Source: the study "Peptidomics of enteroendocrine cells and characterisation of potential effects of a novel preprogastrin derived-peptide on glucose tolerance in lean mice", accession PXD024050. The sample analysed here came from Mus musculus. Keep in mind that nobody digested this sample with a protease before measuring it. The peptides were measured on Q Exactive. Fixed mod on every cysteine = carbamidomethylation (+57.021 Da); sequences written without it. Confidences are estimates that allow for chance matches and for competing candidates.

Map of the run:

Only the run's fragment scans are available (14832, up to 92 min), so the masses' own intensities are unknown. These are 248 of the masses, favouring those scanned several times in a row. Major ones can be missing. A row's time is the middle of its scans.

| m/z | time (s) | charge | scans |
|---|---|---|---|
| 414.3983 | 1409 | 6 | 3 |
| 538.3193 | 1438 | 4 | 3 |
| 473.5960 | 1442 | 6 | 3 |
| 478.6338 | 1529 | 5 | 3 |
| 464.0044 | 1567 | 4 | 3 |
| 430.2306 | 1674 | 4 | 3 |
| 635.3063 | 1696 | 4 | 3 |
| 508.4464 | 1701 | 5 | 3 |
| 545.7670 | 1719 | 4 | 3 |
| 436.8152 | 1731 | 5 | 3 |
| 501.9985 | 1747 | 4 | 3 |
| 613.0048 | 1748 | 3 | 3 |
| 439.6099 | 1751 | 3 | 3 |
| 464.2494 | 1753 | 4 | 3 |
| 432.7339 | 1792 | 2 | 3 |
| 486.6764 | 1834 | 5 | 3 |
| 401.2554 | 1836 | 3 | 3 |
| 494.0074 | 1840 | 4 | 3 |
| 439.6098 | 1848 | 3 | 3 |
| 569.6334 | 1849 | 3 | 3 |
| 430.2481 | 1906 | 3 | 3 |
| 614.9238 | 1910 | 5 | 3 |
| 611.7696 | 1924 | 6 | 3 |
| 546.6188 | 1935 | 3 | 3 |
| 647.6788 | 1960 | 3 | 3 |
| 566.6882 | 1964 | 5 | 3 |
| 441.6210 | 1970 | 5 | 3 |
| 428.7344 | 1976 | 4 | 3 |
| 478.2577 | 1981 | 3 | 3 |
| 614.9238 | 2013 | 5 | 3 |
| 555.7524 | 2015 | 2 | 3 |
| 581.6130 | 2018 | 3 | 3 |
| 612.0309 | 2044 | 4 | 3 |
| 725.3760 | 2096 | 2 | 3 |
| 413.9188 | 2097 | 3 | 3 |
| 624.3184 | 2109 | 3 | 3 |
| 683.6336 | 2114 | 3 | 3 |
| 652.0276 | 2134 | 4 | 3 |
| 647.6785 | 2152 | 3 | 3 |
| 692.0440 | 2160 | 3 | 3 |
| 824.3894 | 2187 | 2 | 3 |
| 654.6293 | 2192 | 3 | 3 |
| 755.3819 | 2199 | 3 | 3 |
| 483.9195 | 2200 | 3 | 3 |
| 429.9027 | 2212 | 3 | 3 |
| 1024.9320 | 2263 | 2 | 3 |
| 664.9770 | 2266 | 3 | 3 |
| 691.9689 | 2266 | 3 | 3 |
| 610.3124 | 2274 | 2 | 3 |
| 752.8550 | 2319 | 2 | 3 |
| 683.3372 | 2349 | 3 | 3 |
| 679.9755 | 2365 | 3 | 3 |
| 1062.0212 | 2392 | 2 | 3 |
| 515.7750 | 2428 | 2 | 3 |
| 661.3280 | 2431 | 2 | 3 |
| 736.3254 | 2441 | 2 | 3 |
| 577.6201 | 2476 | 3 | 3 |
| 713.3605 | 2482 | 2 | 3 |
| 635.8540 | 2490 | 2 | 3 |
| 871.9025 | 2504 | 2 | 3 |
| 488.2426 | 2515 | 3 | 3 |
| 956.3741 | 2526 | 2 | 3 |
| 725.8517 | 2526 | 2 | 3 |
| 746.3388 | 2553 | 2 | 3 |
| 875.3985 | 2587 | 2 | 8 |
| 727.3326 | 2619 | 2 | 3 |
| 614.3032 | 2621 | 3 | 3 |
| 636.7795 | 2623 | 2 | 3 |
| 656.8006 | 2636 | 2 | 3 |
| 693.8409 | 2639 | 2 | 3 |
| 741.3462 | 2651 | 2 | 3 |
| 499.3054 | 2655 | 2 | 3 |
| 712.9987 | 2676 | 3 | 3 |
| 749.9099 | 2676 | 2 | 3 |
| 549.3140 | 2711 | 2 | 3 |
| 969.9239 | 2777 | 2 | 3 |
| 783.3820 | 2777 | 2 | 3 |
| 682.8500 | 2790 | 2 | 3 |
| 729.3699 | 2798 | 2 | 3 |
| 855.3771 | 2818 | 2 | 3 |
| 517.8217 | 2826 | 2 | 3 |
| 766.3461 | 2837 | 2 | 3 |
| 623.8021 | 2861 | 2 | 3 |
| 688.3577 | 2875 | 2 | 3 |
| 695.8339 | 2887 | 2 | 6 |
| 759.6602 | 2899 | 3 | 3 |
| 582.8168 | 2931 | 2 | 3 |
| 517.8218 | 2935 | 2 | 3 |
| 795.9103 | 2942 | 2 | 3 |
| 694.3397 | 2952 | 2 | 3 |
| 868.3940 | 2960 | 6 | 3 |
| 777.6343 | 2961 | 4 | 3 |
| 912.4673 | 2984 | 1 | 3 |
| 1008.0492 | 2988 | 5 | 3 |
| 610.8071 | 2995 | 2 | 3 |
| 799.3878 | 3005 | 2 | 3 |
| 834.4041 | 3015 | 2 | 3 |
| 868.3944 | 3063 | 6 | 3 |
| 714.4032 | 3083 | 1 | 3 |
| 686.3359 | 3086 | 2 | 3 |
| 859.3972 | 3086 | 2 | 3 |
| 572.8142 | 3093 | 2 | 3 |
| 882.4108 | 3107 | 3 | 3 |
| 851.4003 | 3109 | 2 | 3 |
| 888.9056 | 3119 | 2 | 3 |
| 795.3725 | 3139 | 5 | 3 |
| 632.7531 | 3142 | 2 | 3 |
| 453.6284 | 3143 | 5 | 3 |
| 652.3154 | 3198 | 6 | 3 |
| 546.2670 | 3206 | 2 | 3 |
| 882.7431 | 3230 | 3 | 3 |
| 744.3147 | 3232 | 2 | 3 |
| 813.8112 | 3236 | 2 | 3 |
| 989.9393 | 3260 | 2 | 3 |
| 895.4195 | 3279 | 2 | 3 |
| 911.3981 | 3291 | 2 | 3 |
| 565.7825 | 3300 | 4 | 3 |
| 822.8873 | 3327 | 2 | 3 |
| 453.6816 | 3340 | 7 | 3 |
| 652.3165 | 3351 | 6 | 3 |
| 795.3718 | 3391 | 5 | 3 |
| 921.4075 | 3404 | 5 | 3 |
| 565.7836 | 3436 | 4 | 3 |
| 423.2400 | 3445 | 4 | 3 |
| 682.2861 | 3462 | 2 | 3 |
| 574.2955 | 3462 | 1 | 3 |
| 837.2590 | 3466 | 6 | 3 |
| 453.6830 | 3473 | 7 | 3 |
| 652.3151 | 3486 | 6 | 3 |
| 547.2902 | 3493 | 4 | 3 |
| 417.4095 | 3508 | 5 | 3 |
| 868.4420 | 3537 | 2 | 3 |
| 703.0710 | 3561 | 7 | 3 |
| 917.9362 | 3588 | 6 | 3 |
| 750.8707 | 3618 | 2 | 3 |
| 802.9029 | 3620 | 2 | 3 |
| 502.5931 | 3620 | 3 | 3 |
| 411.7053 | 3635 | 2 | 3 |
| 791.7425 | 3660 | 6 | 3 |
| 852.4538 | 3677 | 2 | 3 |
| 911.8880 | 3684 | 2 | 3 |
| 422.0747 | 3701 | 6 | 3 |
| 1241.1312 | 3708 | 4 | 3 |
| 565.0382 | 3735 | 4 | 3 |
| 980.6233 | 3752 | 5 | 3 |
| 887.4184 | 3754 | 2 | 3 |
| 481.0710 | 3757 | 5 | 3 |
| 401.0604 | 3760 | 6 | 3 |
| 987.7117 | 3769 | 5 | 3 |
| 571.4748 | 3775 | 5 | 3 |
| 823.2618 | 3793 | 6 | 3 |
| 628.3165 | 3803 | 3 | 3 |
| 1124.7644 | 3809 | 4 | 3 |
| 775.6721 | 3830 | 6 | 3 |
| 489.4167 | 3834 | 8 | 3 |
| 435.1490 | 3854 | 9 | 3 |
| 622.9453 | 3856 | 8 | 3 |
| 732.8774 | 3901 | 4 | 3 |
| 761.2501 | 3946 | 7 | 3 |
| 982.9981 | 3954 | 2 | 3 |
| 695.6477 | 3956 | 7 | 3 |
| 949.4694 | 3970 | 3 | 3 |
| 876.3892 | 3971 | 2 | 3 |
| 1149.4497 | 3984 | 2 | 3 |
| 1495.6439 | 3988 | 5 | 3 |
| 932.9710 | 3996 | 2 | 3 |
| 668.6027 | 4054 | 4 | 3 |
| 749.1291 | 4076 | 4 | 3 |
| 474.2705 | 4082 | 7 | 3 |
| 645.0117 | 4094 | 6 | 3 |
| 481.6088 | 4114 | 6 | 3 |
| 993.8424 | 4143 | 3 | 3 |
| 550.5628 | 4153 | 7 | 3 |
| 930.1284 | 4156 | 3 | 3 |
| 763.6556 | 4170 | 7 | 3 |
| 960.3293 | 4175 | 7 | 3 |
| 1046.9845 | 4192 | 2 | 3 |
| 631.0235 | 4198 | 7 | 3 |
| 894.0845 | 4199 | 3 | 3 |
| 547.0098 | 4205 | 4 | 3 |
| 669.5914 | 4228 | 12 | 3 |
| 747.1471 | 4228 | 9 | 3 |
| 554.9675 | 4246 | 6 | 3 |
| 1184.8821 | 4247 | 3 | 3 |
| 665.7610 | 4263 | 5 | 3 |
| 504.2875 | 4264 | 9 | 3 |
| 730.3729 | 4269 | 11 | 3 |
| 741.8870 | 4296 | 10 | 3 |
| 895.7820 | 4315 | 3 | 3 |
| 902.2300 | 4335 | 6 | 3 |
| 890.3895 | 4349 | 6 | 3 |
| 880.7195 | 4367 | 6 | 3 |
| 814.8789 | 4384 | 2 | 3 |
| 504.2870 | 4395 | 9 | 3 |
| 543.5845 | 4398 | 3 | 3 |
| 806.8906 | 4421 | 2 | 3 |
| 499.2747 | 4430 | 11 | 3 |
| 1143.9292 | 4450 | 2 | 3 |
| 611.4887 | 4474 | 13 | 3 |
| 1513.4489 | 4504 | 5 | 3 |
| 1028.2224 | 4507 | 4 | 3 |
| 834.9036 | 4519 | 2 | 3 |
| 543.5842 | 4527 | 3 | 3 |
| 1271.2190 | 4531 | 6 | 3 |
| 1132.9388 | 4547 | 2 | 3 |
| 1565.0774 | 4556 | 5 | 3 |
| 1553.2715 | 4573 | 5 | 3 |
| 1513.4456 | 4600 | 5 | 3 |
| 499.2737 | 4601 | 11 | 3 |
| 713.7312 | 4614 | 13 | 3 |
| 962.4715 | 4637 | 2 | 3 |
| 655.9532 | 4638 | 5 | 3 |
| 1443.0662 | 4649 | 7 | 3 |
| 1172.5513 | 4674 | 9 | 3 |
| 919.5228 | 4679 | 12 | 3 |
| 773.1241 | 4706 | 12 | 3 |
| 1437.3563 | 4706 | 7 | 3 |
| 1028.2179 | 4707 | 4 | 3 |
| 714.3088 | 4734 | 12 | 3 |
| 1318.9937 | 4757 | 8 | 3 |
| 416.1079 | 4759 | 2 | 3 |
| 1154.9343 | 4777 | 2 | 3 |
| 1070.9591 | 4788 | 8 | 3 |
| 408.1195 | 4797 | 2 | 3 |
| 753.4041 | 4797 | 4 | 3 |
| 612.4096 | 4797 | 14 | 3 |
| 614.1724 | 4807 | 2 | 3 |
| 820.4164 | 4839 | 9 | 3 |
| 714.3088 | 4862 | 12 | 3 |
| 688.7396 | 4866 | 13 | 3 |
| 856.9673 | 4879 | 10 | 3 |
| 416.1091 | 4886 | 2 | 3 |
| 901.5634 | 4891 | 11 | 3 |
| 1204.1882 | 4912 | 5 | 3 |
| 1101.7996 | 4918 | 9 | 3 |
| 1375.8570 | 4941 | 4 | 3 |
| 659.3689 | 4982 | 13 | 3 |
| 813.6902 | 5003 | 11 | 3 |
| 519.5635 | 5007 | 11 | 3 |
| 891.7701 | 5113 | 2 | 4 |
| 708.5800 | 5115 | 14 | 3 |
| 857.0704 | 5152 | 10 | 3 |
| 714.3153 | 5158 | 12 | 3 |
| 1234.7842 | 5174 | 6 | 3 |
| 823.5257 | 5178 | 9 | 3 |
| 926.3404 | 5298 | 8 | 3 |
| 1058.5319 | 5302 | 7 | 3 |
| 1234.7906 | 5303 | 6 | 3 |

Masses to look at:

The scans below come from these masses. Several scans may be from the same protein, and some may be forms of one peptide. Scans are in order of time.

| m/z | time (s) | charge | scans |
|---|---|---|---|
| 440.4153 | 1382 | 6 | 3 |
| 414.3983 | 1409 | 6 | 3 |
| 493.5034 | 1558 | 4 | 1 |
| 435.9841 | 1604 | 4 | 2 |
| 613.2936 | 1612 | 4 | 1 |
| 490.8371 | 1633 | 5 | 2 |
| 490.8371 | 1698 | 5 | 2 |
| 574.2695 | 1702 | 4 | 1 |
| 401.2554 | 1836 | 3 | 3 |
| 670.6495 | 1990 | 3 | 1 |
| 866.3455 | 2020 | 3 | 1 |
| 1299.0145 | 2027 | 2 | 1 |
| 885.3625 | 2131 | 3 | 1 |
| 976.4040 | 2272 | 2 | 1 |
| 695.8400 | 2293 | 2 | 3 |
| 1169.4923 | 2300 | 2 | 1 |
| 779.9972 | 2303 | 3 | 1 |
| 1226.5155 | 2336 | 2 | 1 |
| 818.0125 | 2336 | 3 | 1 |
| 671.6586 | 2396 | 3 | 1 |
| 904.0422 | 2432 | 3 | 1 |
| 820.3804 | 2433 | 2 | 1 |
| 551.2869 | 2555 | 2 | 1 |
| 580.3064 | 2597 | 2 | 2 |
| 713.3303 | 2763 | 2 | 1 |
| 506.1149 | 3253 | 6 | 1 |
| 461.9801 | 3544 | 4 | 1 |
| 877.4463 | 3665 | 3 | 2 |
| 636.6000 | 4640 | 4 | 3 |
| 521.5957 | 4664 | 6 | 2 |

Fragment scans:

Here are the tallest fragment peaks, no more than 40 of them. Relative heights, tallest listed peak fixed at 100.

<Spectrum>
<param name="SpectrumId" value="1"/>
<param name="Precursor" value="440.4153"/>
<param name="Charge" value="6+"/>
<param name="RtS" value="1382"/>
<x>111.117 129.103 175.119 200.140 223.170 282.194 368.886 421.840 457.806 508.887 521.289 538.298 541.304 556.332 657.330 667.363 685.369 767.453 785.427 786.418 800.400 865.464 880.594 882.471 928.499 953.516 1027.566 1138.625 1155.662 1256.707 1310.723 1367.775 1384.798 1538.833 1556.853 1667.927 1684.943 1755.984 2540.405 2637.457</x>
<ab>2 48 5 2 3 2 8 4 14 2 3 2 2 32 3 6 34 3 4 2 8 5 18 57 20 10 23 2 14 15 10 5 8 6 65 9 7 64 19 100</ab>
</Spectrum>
Candidate: PKRKAEGDAKGDKTKVKDEPQRR
How sure: 99%
Source protein: Non-histone chromosomal protein HMG-17 (Hmgn2, P09602)
Assigned peaks: 175.119 y1, 200.140 internal KA, 282.194 b5-H2O 2+, 541.304 b10 2+, 556.332 y4, 667.363 y5-H2O, 685.369 y5, 767.453 b7, 800.400 y6, 882.471 b8, 928.499 y7, 953.516 b9, 1027.566 y8, 1138.625 b11, 1155.662 y9, 1256.707 y10, 1367.775 y11-NH3, 1384.798 y11, 1538.833 y13-H2O, 1556.853 y13, 1667.927 y14-NH3, 1684.943 y14, 1755.984 y15, 2540.405 y22, 2637.457 precursor

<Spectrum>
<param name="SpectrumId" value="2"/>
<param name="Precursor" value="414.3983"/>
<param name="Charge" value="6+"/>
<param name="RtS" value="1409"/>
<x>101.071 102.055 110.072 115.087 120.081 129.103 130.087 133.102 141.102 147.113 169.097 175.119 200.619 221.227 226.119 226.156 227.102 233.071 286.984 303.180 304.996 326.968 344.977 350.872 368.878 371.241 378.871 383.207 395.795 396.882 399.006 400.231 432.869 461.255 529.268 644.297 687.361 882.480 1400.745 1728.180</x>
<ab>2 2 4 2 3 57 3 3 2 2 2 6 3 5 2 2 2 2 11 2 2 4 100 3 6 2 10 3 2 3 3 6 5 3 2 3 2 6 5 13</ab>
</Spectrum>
Relative to scan 1, this peptide measures about 156.10 Da lighter. The peaks in common include that scan's b8 and y1. Shifted by that mass: that scan's y4 to 400.231 (y3 here), y5 to 529.268 (y4 here), y6 to 644.297 (y5 here), y13 to 1400.745 (y12 here).
Candidate: PKRKAEGDAKGDKTKVKDEPQR
How sure: 90%
Source protein: Non-histone chromosomal protein HMG-17 (Hmgn2, P09602)
Assigned peaks: 101.071 imm. Q, 102.055 imm. E, 175.119 y1, 200.619 y3 2+, 226.156 b2, 303.180 y2, 383.207 y3-NH3, 400.231 y3, 461.255 b13 3+, 529.268 y4, 644.297 y5, 882.480 b8, 1400.745 y12

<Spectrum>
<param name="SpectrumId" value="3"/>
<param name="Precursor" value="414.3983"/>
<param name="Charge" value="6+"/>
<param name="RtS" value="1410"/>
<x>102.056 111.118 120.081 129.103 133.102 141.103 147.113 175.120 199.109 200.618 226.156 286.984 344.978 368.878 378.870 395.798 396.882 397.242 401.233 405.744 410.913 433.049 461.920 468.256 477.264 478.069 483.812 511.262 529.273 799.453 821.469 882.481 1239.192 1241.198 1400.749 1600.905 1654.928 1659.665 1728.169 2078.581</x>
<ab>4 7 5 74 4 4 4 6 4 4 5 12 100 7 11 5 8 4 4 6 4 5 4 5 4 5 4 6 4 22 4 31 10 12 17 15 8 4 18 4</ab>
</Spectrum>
The same precursor as scan 2 and at about the same time. Recurring here: scan 2's b2, b8, y1, y3 2+, y4 and y12.
Candidate: PKRKAEGDAKGDKTKVKDEPQR
How sure: 90%
Source protein: Non-histone chromosomal protein HMG-17 (Hmgn2, P09602)
Assigned peaks: 102.056 imm. E, 175.120 y1, 200.618 y3 2+, 226.156 b2, 468.256 b9-H2O 2+, 477.264 b9 2+, 511.262 y4-H2O, 529.273 y4, 882.481 b8, 1400.749 y12

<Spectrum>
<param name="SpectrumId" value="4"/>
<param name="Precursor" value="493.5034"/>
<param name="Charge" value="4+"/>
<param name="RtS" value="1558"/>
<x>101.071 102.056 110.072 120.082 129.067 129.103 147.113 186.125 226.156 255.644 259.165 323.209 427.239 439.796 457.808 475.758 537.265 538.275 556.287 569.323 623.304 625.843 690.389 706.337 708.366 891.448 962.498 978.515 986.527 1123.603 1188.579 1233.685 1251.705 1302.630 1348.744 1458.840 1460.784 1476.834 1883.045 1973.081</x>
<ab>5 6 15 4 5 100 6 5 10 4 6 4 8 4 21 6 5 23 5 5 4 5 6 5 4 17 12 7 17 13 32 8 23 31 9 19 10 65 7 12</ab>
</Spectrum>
Candidate: EARAQIGGPEAGKSEQSGAK
How sure: 90%
Source protein: Heat shock protein beta-1 (Hspb1, P14602)
Assigned peaks: 101.071 imm. Q, 102.056 a1, 129.103 y1-H2O, 147.113 y1, 427.239 internal ARAQ, 537.265 b16 3+, 538.275 b5-H2O, 556.287 b5, 623.304 y13 2+, 706.337 y7, 708.366 y15 2+, 891.448 y9, 962.498 y10, 1188.579 y12, 1302.630 y14

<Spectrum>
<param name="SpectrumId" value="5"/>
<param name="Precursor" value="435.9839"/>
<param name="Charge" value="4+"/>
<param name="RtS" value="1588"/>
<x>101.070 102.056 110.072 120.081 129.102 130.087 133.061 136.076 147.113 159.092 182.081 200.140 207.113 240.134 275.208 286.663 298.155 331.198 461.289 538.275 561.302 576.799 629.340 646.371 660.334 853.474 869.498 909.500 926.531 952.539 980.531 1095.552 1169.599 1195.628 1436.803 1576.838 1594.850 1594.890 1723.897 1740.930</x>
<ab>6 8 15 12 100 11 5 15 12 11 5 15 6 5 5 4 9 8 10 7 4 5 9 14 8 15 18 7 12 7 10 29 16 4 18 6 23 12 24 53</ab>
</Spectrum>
Candidate: NIRKPNEGADGQWKK
How sure: 99%
Source protein: SERPINE1 mRNA-binding protein 1 (Serbp1, Q9CY58)
Assigned peaks: 101.070 imm. Q, 102.056 imm. E, 129.102 y1-H2O, 130.087 y1-NH3, 147.113 y1, 159.092 imm. W, 200.140 a2, 275.208 y2, 286.663 y4-NH3 2+, 461.289 y3, 576.799 b11 2+, 629.340 y5-NH3, 646.371 y5, 909.500 b8, 952.539 a9, 980.531 b9, 1095.552 b10, 1740.930 precursor

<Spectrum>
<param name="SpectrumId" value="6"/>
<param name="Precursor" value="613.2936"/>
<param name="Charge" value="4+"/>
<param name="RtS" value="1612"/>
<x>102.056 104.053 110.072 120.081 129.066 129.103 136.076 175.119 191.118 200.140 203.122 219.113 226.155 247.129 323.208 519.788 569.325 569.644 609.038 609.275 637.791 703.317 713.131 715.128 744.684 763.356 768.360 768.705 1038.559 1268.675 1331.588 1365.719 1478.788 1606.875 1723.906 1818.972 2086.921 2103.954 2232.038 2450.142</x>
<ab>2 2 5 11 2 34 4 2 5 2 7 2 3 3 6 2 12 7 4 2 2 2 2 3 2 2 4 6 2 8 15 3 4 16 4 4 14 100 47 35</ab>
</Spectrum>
Candidate: FAKPRNQGGYGGSSSSSSYGSGRR
How sure: 90%
Source protein: Heterogeneous nuclear ribonucleoprotein A1 (Hnrnpa1, P49312)
Assigned peaks: 120.081 imm. F, 136.076 imm. Y, 175.119 y1, 191.118 a2, 200.140 internal AK, 219.113 b2, 226.155 internal KP, 609.038 precursor-NH3 4+, 609.275 y12 2+, 637.791 y13 2+, 744.684 y22 3+, 768.360 y23 3+, 1331.588 y14, 2086.921 y21-NH3, 2103.954 y21, 2232.038 y22, 2450.142 precursor
Apparently also in the isolation window: MVKEQKGKGPGGAPPKDL, 3+, precursor 613.00. Ions: 247.129 y2, 569.325 y5, 1268.675 b13, 1365.719 b14, 1478.788 y15, 1606.875 y16

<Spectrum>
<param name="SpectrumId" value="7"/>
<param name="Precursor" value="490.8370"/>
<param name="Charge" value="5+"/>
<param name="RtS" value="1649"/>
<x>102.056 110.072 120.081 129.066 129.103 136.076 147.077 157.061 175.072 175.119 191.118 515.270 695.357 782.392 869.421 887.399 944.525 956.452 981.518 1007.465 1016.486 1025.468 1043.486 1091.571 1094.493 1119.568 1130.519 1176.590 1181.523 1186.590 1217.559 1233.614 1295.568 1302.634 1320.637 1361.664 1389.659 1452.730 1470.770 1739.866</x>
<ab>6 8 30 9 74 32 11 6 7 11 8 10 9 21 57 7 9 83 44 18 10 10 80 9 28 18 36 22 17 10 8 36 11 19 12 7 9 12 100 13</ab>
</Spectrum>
Candidate: FAKPRNQGGYGGSSSSSSYGSGRR
How sure: 90%
Source protein: Heterogeneous nuclear ribonucleoprotein A1 (Hnrnpa1, P49312)
Assigned peaks: 120.081 imm. F, 136.076 imm. Y, 147.077 internal SS-CO, 157.061 internal SS-H2O, 175.072 internal SS, 175.119 y1, 191.118 a2, 515.270 y5-NH3, 695.357 y6, 782.392 y7, 869.421 y8, 956.452 y9, 1025.468 y10-H2O, 1043.486 y10, 1091.571 a10, 1119.568 b10, 1130.519 y11, 1176.590 b11, 1217.559 y12, 1233.614 b12, 1302.634 b13-H2O, 1320.637 b13, 1389.659 b14-H2O

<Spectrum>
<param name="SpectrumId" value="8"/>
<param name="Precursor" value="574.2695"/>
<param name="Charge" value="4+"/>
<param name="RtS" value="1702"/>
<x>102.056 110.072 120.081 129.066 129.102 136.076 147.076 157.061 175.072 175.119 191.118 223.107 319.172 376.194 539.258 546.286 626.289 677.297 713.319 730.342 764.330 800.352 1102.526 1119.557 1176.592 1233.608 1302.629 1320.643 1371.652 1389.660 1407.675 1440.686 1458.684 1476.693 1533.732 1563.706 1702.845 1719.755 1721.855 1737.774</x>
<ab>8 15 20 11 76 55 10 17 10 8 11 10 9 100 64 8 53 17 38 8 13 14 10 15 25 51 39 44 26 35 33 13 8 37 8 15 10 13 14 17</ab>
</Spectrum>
Relative to scan 7, the neutral mass is about 156.10 Da lighter. Recurring here: that scan's b10, b11, b12, b13 and y1. Shifted by that mass: that scan's y6 to 539.258 (y5 here), y7 to 626.289 (y6 here), y8 to 713.319 (y7 here), y9 to 800.352 (y8 here).
Candidate: FAKPRNQGGYGGSSSSSSYGSGR
How sure: 99%
Source protein: Heterogeneous nuclear ribonucleoprotein A1 (Hnrnpa1, P49312)
Assigned peaks: 120.081 imm. F, 136.076 imm. Y, 147.076 internal SS-CO, 157.061 internal SS-H2O, 175.072 internal SS, 175.119 y1, 191.118 a2, 319.172 y3, 376.194 y4, 539.258 y5, 626.289 y6, 713.319 y7, 800.352 y8, 1119.557 b10, 1176.592 b11, 1233.608 b12, 1302.629 b13-H2O, 1320.643 b13, 1389.660 b14-H2O, 1407.675 b14, 1476.693 b15-H2O

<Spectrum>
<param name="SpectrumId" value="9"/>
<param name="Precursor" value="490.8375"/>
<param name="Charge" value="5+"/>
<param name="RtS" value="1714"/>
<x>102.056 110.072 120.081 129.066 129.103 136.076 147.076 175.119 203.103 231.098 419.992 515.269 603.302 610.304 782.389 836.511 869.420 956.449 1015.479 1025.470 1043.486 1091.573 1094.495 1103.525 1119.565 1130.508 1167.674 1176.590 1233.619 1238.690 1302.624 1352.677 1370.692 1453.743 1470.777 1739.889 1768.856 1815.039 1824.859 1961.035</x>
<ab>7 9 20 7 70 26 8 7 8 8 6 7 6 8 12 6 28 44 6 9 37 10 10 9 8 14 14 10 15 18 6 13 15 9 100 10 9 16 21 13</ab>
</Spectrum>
The same precursor as scan 7. Recurring here: that scan's b11, b12, y1, y7, y8, y9, y10 and y11.
Candidate: FAKPRNQGGYGGSSSSSSYGSGRR
How sure: 90%
Source protein: Heterogeneous nuclear ribonucleoprotein A1 (Hnrnpa1, P49312)
Assigned peaks: 120.081 imm. F, 136.076 imm. Y, 175.119 y1, 515.269 y5-NH3, 610.304 internal PRNQGG, 782.389 y7, 869.420 y8, 956.449 y9, 1025.470 y10-H2O, 1043.486 y10, 1091.573 a10, 1119.565 b10, 1130.508 y11, 1176.590 b11, 1233.619 b12, 1302.624 b13-H2O

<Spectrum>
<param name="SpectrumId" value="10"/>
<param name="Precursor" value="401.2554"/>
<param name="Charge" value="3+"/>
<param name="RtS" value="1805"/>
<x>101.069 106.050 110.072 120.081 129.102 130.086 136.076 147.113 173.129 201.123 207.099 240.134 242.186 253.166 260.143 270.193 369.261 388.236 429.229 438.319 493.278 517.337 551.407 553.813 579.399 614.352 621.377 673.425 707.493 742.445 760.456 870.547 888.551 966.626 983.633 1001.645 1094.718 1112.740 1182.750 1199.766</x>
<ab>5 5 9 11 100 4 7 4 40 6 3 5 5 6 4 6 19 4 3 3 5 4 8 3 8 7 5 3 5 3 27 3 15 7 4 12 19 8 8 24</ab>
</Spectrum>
Candidate: TVIKSGVEKLK
How sure: 99%
Source protein: Mucin-like protein 2 (Mucl2, P02815)
Assigned peaks: 129.102 y1-H2O, 130.086 y1-NH3, 147.113 y1, 173.129 a2, 201.123 b2, 242.186 y2-H2O, 517.337 y4, 673.425 y6, 742.445 y7-H2O, 760.456 y7, 870.547 y8-H2O, 888.551 y8, 983.633 y9-H2O, 1001.645 y9

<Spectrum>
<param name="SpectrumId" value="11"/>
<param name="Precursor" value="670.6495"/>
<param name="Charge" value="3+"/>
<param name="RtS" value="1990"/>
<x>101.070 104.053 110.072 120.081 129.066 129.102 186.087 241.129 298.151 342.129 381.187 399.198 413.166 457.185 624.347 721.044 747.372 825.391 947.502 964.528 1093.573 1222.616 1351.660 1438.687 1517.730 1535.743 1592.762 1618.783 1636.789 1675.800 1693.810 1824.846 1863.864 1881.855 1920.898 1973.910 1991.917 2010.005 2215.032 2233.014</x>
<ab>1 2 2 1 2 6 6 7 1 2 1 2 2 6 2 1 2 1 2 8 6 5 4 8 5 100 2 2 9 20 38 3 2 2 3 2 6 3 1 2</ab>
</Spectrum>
Candidate: AGGMGTPSEEEPSRPSPAPR
How sure: 99%
Source protein: Huntingtin-interacting protein 1-related protein (Hip1r, Q9JKY5)
Assigned peaks: 101.070 a2, 104.053 imm. M, 129.066 b2, 186.087 b3, 457.185 b6-H2O, 624.347 y6, 947.502 y9-NH3, 964.528 y9, 1093.573 y10, 1222.616 y11, 1351.660 y12, 1438.687 y13, 1517.730 y14-H2O, 1535.743 y14, 1618.783 y15-H2O, 1636.789 y15, 1675.800 y16-H2O, 1693.810 y16, 1824.846 y17, 1863.864 y18-H2O, 1920.898 y19-H2O

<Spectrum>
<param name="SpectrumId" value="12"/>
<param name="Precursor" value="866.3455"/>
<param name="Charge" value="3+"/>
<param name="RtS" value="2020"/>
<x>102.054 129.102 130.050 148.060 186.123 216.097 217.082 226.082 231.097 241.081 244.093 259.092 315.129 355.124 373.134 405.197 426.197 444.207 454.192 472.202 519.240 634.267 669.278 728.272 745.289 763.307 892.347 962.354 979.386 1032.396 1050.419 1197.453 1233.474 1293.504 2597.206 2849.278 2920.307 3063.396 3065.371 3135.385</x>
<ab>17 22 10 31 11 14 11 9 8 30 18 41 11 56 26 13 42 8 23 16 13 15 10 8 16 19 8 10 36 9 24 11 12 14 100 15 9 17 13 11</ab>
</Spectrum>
Candidate: EENVNTDDTNTANEASEEDNKEE
How sure: 99%
Source protein: Mucin-like protein 2 (Mucl2, P02815)
Assigned peaks: 102.054 a1, 130.050 y1-H2O, 148.060 y1, 216.097 internal NT, 217.082 internal TD, 226.082 internal EN-H2O, 231.097 a2, 241.081 b2-H2O, 244.093 internal EN, 259.092 b2, 315.129 internal ANE, 355.124 b3-H2O, 373.134 b3, 405.197 y3, 444.207 a4, 454.192 b4-H2O, 472.202 b4, 519.240 y4, 634.267 y5, 669.278 b6-H2O, 763.307 y6, 892.347 y7, 962.354 y8-NH3, 979.386 y8, 1050.419 y9, 1233.474 b11, 1293.504 y11

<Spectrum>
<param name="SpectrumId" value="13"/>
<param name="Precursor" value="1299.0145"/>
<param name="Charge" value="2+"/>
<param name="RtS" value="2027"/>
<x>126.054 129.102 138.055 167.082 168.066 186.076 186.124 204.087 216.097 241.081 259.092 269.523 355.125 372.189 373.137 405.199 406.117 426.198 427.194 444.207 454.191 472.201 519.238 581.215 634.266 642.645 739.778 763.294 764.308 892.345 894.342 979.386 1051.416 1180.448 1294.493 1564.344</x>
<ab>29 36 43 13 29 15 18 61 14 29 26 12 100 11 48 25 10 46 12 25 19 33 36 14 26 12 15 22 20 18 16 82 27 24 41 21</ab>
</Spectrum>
Same neutral mass as scan 12, in a different charge state and at about the same time. Recurring here: that scan's b2, b3, b4, y3, y4, y5, y7 and y8.
Candidate: EENVNTDDTNTANEASEEDNKEE
How sure: 90%
Source protein: Mucin-like protein 2 (Mucl2, P02815)
Assigned peaks: 216.097 internal NT, 241.081 b2-H2O, 259.092 b2, 355.125 b3-H2O, 372.189 internal NKE, 373.137 b3, 405.199 y3, 444.207 a4, 454.191 b4-H2O, 472.201 b4, 519.238 y4, 634.266 y5, 892.345 y7, 979.386 y8

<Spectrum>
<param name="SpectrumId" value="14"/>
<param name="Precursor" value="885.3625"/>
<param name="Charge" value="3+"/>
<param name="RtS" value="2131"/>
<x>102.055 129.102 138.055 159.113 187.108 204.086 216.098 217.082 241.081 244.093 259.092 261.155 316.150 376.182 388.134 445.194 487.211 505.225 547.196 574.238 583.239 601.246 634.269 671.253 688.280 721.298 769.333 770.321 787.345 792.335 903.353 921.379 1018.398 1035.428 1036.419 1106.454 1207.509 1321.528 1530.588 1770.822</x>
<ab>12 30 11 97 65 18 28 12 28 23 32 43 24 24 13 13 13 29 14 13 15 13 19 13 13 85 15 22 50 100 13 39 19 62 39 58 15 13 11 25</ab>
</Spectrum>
Candidate: SVEEENVNTDDTNTANEASEEDNK
How sure: 99%
Source protein: Mucin-like protein 2 (Mucl2, P02815)
Assigned peaks: 102.055 imm. E, 129.102 y1-H2O, 159.113 a2, 187.108 b2, 216.098 internal NT, 217.082 internal TD, 241.081 internal EE-H2O, 244.093 internal EN, 259.092 internal EE, 261.155 y2, 316.150 b3, 376.182 y3, 388.134 internal EEE, 445.194 b4, 487.211 y4-H2O, 505.225 y4, 574.238 b5, 634.269 y5, 671.253 b6-NH3, 688.280 b6, 721.298 y6, 769.333 b7-H2O, 770.321 b7-NH3, 787.345 b7, 792.335 y7, 921.379 y8, 1018.398 y9-NH3, 1035.428 y9, 1106.454 y10, 1207.509 y11

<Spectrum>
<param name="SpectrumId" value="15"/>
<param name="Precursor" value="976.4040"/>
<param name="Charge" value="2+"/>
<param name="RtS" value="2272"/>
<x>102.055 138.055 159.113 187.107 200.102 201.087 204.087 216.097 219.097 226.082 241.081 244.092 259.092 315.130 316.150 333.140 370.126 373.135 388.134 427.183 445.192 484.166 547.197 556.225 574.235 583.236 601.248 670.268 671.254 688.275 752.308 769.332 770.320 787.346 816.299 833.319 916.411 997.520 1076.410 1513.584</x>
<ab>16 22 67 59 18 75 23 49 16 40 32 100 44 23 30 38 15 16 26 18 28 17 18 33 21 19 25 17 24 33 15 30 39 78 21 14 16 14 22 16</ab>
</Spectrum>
Compared with scan 14, the neutral mass is about 702.27 Da lighter. Recurring here: that scan's b2, b3, b4, b5, b6 and b7.
Candidate: SVEEENVNTDDTNTANEA
How sure: 90%
Source protein: Mucin-like protein 2 (Mucl2, P02815)
Assigned peaks: 102.055 imm. E, 159.113 a2, 187.107 b2, 201.087 y2-H2O, 216.097 internal NT, 219.097 y2, 226.082 internal EN-H2O, 241.081 internal EE-H2O, 244.092 internal EN, 259.092 internal EE, 315.130 y3-H2O, 316.150 b3, 333.140 y3, 370.126 internal EEE-H2O, 373.135 internal EEN, 388.134 internal EEE, 427.183 b4-H2O, 445.192 b4, 556.225 b5-H2O, 574.235 b5, 670.268 b6-H2O, 671.254 b6-NH3, 688.275 b6, 769.332 b7-H2O, 770.320 b7-NH3, 787.346 b7

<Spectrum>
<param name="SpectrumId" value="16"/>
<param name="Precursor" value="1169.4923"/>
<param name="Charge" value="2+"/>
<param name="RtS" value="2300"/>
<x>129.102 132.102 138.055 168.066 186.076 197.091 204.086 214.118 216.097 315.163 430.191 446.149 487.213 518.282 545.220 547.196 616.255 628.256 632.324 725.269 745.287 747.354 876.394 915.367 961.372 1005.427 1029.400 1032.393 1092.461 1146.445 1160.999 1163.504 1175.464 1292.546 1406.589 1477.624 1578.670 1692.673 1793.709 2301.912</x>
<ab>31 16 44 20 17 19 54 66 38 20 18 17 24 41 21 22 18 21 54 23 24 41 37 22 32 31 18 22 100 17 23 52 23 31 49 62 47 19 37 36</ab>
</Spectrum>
Candidate: VNTDDTNTANEASEEDNKEEL
How sure: 99%
Source protein: Mucin-like protein 2 (Mucl2, P02815)
Assigned peaks: 132.102 y1, 197.091 b2-NH3, 214.118 b2, 216.097 internal NT, 315.163 b3, 430.191 b4, 446.149 internal NTDD, 487.213 internal EDNK, 518.282 y4, 545.220 b5, 628.256 b6-H2O, 632.324 y5, 747.354 y6, 876.394 y7, 915.367 b9-NH3, 1005.427 y8, 1029.400 b10-NH3, 1092.461 y9, 1163.504 y10, 1292.546 y11, 1406.589 y12, 1477.624 y13, 1578.670 y14

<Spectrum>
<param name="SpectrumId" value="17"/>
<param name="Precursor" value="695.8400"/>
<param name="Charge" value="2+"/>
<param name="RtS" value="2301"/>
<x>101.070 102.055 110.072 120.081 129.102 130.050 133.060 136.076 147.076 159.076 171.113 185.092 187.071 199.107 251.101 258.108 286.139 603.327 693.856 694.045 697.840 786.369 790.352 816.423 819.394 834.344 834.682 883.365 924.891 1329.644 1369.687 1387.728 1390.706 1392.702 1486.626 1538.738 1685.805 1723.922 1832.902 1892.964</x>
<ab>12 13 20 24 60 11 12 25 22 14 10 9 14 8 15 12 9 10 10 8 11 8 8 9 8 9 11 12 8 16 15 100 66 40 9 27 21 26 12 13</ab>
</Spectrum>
Candidate: not identified

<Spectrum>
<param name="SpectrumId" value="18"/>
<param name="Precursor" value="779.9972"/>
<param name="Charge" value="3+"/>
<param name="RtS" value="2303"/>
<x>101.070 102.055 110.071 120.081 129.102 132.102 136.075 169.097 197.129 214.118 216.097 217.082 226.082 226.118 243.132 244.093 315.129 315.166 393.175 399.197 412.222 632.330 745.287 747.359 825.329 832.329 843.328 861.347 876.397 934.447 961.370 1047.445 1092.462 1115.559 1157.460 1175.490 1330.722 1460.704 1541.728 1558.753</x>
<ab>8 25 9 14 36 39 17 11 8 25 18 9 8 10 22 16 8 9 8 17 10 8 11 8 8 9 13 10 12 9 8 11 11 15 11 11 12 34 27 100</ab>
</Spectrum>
The same neutral mass as scan 16, in a different charge state and at about the same time. The peaks in common include that scan's b2, b3, y1, y5, y6, y7 and y9.
Candidate: VNTDDTNTANEASEEDNKEEL
How sure: 90%
Source protein: Mucin-like protein 2 (Mucl2, P02815)
Assigned peaks: 102.055 imm. E, 132.102 y1, 214.118 b2, 243.132 y2-H2O, 315.129 internal ANE, 315.166 b3, 632.330 y5, 747.359 y6, 861.347 b8, 876.397 y7, 1092.462 y9, 1157.460 b11-H2O, 1175.490 b11

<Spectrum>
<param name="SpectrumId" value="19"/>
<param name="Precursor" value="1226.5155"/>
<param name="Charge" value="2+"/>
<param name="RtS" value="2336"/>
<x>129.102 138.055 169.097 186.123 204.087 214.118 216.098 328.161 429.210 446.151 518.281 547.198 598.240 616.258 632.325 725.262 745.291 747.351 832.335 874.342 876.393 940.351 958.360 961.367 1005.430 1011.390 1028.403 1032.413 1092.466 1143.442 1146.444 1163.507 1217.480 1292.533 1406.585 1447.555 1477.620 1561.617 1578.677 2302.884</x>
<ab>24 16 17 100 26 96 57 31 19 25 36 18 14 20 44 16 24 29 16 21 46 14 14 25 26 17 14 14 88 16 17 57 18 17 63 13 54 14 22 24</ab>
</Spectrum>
Against scan 16, the neutral mass is about 114.05 Da heavier. Recurring here: scan 16's y7, y8, y9, y10, y11, y12, y13 and y14. Shifted by that mass: scan 16's b2 to 328.161 (b3 here), b3 to 429.210 (b4 here).
Candidate: NVNTDDTNTANEASEEDNKEEL
How sure: 99%
Source protein: Mucin-like protein 2 (Mucl2, P02815)
Assigned peaks: 186.123 a2, 214.118 b2, 216.098 internal NT, 328.161 b3, 429.210 b4, 446.151 internal NTDD, 518.281 y4, 632.325 y5, 747.351 y6, 874.342 b8, 876.393 y7, 958.360 b9-NH3, 1005.430 y8, 1092.466 y9, 1143.442 b11-NH3, 1163.507 y10, 1292.533 y11, 1406.585 y12, 1477.620 y13, 1578.677 y14, 2302.884 b21-H2O

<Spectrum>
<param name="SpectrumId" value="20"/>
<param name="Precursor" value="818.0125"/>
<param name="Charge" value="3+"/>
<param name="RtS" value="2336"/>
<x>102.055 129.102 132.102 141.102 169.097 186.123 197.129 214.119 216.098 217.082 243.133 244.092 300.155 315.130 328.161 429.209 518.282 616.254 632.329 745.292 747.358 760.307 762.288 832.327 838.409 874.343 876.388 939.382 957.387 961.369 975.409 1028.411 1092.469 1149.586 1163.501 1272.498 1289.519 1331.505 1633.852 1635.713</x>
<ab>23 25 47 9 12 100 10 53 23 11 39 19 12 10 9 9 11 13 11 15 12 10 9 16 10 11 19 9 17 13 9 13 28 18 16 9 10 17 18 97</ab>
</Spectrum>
Same neutral mass as scan 19, at another charge and at about the same time. The peaks in common include that scan's b4, b8, y4, y5, y6, y7, y9 and y10.
Candidate: NVNTDDTNTANEASEEDNKEEL
How sure: 99%
Source protein: Mucin-like protein 2 (Mucl2, P02815)
Assigned peaks: 102.055 imm. E, 132.102 y1, 186.123 a2, 214.119 b2, 216.098 internal NT, 217.082 internal TD, 243.133 y2-H2O, 244.092 internal NE, 315.130 internal ANE, 328.161 b3, 429.209 b4, 518.282 y4, 632.329 y5, 747.358 y6, 760.307 b7, 874.343 b8, 876.388 y7, 957.387 b9-H2O, 975.409 b9, 1028.411 b10-H2O, 1092.469 y9, 1163.501 y10, 1272.498 b12-NH3, 1289.519 b12

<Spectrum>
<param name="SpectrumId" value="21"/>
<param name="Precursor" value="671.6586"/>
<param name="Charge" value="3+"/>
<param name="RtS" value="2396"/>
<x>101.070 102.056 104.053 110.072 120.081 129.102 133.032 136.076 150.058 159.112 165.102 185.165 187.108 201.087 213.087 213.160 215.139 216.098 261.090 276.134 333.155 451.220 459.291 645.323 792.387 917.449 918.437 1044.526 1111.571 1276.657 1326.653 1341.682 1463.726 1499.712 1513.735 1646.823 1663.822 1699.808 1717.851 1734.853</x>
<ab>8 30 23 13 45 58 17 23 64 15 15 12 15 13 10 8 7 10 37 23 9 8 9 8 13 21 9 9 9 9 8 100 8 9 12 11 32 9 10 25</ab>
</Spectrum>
Candidate: FQTKSAELNKEVSSNAEM
How sure: 90%
Source protein: Keratin, type I cytoskeletal 13 (Krt13, P08730) (or a close relative)
Assigned peaks: 101.070 imm. Q, 102.056 imm. E, 104.053 imm. M, 120.081 imm. F, 150.058 y1, 261.090 y2-H2O, 276.134 b2, 792.387 b7, 1276.657 b11, 1663.822 b15, 1717.851 b16-NH3, 1734.853 b16

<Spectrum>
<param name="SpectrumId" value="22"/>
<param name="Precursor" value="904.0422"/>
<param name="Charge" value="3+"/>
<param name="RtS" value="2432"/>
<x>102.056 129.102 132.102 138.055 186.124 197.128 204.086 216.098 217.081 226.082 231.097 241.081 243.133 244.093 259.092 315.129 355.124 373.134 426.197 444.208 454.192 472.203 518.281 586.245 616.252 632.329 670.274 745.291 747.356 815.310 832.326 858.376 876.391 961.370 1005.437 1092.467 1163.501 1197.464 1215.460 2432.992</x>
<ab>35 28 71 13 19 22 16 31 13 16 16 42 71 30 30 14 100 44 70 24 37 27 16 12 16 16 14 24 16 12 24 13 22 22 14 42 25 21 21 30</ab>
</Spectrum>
Relative to scan 12, this peptide measures about 113.09 Da heavier. Recurring here: scan 12's b2, b3 and b4. Shifted by that mass: scan 12's y3 to 518.281 (y4 here), y4 to 632.329 (y5 here), y5 to 747.356 (y6 here), y6 to 876.391 (y7 here), y7 to 1005.437 (y8 here).
Candidate: EENVNTDDTNTANEASEEDNKEEL
How sure: 99%
Source protein: Mucin-like protein 2 (Mucl2, P02815)
Assigned peaks: 102.056 a1, 132.102 y1, 216.098 internal NT, 217.081 internal TD, 226.082 internal EN-H2O, 231.097 a2, 241.081 b2-H2O, 243.133 y2-H2O, 244.093 internal EN, 259.092 b2, 315.129 internal ANE, 355.124 b3-H2O, 373.134 b3, 444.208 a4, 454.192 b4-H2O, 472.203 b4, 518.281 y4, 586.245 b5, 632.329 y5, 747.356 y6, 858.376 y7-H2O, 876.391 y7, 1005.437 y8, 1092.467 y9, 1163.501 y10

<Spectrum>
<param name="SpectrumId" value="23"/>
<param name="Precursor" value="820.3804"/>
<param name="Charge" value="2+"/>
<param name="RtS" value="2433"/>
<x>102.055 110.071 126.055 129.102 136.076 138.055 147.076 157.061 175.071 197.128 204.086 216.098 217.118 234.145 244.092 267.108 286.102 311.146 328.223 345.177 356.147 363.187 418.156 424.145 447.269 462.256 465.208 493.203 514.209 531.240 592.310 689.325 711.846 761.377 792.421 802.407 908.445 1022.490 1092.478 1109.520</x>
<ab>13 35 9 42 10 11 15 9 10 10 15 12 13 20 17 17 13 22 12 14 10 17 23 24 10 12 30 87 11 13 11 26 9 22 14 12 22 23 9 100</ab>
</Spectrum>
Candidate: SSENISNFNNAVESK
How sure: 99%
Source protein: PDZ and LIM domain protein 1 (Pdlim1, O70400)
Assigned peaks: 102.055 imm. E, 129.102 y1-H2O, 147.076 a2, 157.061 b2-H2O, 175.071 b2, 216.098 internal EN-CO, 217.118 y2-NH3, 234.145 y2, 244.092 internal EN, 286.102 b3-H2O, 345.177 y3-H2O, 363.187 y3, 418.156 b4, 462.256 y4, 514.209 b5-NH3, 531.240 b5, 761.377 y7, 908.445 y8, 1022.490 y9, 1109.520 y10

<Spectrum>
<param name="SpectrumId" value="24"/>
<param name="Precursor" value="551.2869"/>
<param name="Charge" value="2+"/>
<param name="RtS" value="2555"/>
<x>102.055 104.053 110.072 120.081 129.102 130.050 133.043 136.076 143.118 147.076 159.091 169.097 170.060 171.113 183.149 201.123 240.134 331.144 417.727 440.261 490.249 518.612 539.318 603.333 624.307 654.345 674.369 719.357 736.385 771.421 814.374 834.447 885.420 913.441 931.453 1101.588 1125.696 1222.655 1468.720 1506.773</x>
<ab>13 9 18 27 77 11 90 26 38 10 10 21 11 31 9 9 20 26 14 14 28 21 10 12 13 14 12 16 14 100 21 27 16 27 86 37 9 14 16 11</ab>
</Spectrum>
Candidate: GICPAIKEDV
How sure: 95%
Source protein: ABPA20 (Scgb1b20, E9PWZ2)
Assigned peaks: 102.055 imm. E, 133.043 imm. C(cam), 143.118 a2, 171.113 b2, 331.144 b3, 490.249 y4, 539.318 internal PAIKE, 603.333 y5, 654.345 internal PAIKED, 674.369 y6, 771.421 y7, 913.441 y8-H2O, 931.453 y8

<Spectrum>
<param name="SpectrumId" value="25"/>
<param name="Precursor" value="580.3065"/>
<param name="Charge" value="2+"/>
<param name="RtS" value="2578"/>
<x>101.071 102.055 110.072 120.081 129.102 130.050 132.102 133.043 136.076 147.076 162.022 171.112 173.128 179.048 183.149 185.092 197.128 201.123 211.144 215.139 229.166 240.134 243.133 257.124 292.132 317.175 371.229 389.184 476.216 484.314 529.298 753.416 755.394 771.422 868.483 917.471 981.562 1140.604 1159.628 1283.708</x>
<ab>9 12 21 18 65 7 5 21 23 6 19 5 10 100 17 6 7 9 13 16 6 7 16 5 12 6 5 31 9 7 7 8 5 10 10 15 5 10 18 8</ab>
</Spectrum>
Candidate: IEKIEASPIC
How sure: 50%
Alternatives: IEKIEASPLC [50%]
Source protein: ABPA20 (Scgb1b20, E9PWZ2)
Assigned peaks, taking the likeliest candidate: 102.055 imm. E, 133.043 imm. C(cam), 179.048 y1, 183.149 internal PI-CO, 185.092 internal SP, 211.144 internal PI, 215.139 a2, 243.133 b2, 292.132 y2, 371.229 b3, 389.184 y3, 476.216 y4, 484.314 b4, 753.416 b7-H2O, 771.422 b7, 868.483 b8, 917.471 y8, 981.562 b9

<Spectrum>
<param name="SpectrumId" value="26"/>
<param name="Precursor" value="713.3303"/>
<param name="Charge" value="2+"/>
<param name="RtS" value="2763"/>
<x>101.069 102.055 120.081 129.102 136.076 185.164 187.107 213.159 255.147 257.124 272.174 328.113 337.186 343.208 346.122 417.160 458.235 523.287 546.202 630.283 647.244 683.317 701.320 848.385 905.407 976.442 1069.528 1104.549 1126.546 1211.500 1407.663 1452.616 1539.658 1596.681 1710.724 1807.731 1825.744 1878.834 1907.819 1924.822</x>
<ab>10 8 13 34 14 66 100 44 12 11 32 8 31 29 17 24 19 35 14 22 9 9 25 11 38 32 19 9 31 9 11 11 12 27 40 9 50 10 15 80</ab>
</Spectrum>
Candidate: (ac)-SSEAETQQPPAAPA
How sure: 90%
Source protein: Y-box-binding protein 1 (Ybx1, P62960)
Assigned peaks: 101.069 imm. Q, 102.055 a1, 187.107 y2, 328.113 b3-H2O, 337.186 internal PPAA, 346.122 b3, 417.160 b4, 523.287 y6, 546.202 b5, 647.244 b6

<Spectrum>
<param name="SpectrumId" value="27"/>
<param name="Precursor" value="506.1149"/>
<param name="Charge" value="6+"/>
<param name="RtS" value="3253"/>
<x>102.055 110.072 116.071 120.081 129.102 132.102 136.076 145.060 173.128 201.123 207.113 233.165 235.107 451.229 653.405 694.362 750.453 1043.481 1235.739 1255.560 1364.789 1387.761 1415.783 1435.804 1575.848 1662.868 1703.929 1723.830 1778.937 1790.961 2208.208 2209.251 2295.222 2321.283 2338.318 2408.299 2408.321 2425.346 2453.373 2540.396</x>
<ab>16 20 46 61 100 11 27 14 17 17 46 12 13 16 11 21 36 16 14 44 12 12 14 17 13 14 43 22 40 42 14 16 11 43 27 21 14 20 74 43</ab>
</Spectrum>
Candidate: unassigned

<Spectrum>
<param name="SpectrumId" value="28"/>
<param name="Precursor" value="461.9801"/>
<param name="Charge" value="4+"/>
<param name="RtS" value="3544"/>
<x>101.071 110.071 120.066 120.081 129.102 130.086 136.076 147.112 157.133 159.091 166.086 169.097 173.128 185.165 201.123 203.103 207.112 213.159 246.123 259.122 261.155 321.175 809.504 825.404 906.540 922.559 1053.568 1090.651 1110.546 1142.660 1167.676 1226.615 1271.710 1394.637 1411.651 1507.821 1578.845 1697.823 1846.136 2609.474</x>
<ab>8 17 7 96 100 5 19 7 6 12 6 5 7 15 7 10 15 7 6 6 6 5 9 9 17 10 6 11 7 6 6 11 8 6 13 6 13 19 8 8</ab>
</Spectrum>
Candidate: FSAKWDYDKNEWKK
How sure: 90%
Source protein: Cytochrome c oxidase subunit 4 isoform 1, mitochondrial (Cox4i1, P19783)
Assigned peaks: 120.081 imm. F, 129.102 y1-H2O, 130.086 y1-NH3, 136.076 imm. Y, 147.112 y1, 159.091 imm. W, 207.112 a2, 1110.546 y8, 1394.637 y10-NH3, 1411.651 y10, 1697.823 y13

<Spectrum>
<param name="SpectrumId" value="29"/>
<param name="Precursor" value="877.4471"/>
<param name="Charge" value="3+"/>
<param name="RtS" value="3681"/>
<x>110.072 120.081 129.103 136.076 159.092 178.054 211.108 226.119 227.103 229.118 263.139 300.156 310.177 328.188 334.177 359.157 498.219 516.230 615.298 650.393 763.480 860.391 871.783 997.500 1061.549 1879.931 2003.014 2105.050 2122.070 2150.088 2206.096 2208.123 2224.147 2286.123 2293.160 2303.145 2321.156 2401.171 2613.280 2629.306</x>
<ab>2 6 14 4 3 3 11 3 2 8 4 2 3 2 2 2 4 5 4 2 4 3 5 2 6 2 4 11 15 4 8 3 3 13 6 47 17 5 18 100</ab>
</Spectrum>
Candidate: (ac)-SVVPPNRSQTGWPRGVNQFGNKY
How sure: 90%
Source protein: Cleavage and polyadenylation specificity factor subunit 5 (Nudt21, Q9CQF3)
Assigned peaks: 120.081 imm. F, 136.076 imm. Y, 159.092 imm. W, 211.108 b2-H2O, 229.118 b2, 310.177 y2, 328.188 b3, 2003.014 b18, 2150.088 b19, 2206.096 y19, 2286.123 y20-NH3, 2293.160 a21, 2303.145 y20, 2321.156 b21

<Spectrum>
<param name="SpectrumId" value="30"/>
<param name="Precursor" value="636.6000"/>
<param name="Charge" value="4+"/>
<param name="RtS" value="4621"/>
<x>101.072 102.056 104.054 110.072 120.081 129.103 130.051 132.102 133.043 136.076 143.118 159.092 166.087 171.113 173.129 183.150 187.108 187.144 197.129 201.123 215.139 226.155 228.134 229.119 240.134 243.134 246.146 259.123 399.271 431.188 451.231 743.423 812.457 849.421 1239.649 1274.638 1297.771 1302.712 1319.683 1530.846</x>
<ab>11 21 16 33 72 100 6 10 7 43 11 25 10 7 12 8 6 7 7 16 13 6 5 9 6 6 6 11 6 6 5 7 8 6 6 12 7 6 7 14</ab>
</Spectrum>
Candidate: EEKRREEKRREKRKEQESL
How sure: 60%
Source protein: Uncharacterized protein (Gm3014, Q8BXU4), if the peptide is right
Assigned peaks: 101.072 imm. Q, 102.056 a1, 132.102 y1, 201.123 y2-H2O, 1302.712 y10

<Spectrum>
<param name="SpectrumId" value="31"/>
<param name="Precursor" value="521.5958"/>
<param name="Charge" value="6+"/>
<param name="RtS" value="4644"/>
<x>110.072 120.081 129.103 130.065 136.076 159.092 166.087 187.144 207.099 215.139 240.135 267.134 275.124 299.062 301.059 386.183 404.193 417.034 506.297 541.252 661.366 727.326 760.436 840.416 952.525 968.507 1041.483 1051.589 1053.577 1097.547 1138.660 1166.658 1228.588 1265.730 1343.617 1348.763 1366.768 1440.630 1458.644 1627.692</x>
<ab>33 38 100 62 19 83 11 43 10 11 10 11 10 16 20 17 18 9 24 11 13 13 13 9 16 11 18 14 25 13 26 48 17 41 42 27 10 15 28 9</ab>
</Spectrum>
Candidate: no confident match

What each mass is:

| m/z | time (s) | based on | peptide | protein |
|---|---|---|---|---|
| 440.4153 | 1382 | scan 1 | PKRKAEGDAKGDKTKVKDEPQRR | Hmgn2 |
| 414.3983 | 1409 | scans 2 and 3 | PKRKAEGDAKGDKTKVKDEPQR | Hmgn2 |
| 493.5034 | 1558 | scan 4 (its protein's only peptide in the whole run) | EARAQIGGPEAGKSEQSGAK | Hspb1 (rests on one peptide) |
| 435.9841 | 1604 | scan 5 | NIRKPNEGADGQWKK | Serbp1 |
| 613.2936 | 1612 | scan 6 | FAKPRNQGGYGGSSSSSSYGSGRR | Hnrnpa1 |
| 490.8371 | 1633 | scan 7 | FAKPRNQGGYGGSSSSSSYGSGRR | Hnrnpa1 |
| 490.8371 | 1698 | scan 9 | FAKPRNQGGYGGSSSSSSYGSGRR | Hnrnpa1 |
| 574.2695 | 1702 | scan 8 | FAKPRNQGGYGGSSSSSSYGSGR | Hnrnpa1 |
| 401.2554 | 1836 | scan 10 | TVIKSGVEKLK | Mucl2 |
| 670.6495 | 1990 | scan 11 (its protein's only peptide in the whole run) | AGGMGTPSEEEPSRPSPAPR | Hip1r (rests on one peptide) |
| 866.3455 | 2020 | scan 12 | EENVNTDDTNTANEASEEDNKEE | Mucl2 |
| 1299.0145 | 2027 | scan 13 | EENVNTDDTNTANEASEEDNKEE | Mucl2 |
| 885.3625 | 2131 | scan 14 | SVEEENVNTDDTNTANEASEEDNK | Mucl2 |
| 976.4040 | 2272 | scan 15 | SVEEENVNTDDTNTANEA | Mucl2 |
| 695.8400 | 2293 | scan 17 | unlabelled | - |
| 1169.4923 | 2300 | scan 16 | VNTDDTNTANEASEEDNKEEL | Mucl2 |
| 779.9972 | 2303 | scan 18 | VNTDDTNTANEASEEDNKEEL | Mucl2 |
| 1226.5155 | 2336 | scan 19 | NVNTDDTNTANEASEEDNKEEL | Mucl2 |
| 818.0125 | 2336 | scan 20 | NVNTDDTNTANEASEEDNKEEL | Mucl2 |
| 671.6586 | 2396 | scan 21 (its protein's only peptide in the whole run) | FQTKSAELNKEVSSNAEM | Krt13 (or a close relative) (rests on one peptide) |
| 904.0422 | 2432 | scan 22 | EENVNTDDTNTANEASEEDNKEEL | Mucl2 |
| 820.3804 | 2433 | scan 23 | SSENISNFNNAVESK | Pdlim1 |
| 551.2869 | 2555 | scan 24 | GICPAIKEDV | Scgb1b20 |
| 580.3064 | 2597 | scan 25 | IEKIEASPIC (I or L uncertain) | Scgb1b20 |
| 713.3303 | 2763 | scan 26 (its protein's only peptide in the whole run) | (ac)-SSEAETQQPPAAPA | Ybx1 (rests on one peptide) |
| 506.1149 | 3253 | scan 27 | unlabelled | - |
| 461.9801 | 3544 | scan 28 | FSAKWDYDKNEWKK | Cox4i1 |
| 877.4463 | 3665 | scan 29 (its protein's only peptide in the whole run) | (ac)-SVVPPNRSQTGWPRGVNQFGNKY | Nudt21 (rests on one peptide) |
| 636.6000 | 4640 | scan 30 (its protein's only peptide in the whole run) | EEKRREEKRREKRKEQESL (uncertain) | Uncharacterized protein (Q8BXU4), if the peptide is right (rests on one peptide) |
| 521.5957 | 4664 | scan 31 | unlabelled | - |

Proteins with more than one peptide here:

- Scans 1, 2 and 3: 2 peptides of Non-histone chromosomal protein HMG-17 (Hmgn2, P09602). These scans cover residues 2-24 of its 90 residues.
- Scans 6, 7, 8 and 9: 2 peptides of Heterogeneous nuclear ribonucleoprotein A1 (Hnrnpa1, P49312). These scans cover residues 296-319 of its 320 residues.
- Scans 10, 12, 13, 14, 15, 16, 18, 19, 20 and 22: 7 peptides of Mucin-like protein 2 (Mucl2, P02815). These scans cover residues 60-86 and 122-132 of its 138 residues.
- Scans 24 and 25: 2 peptides of ABPA20 (Scgb1b20, E9PWZ2). These scans cover residues 24-33 and 84-93 of its 93 residues.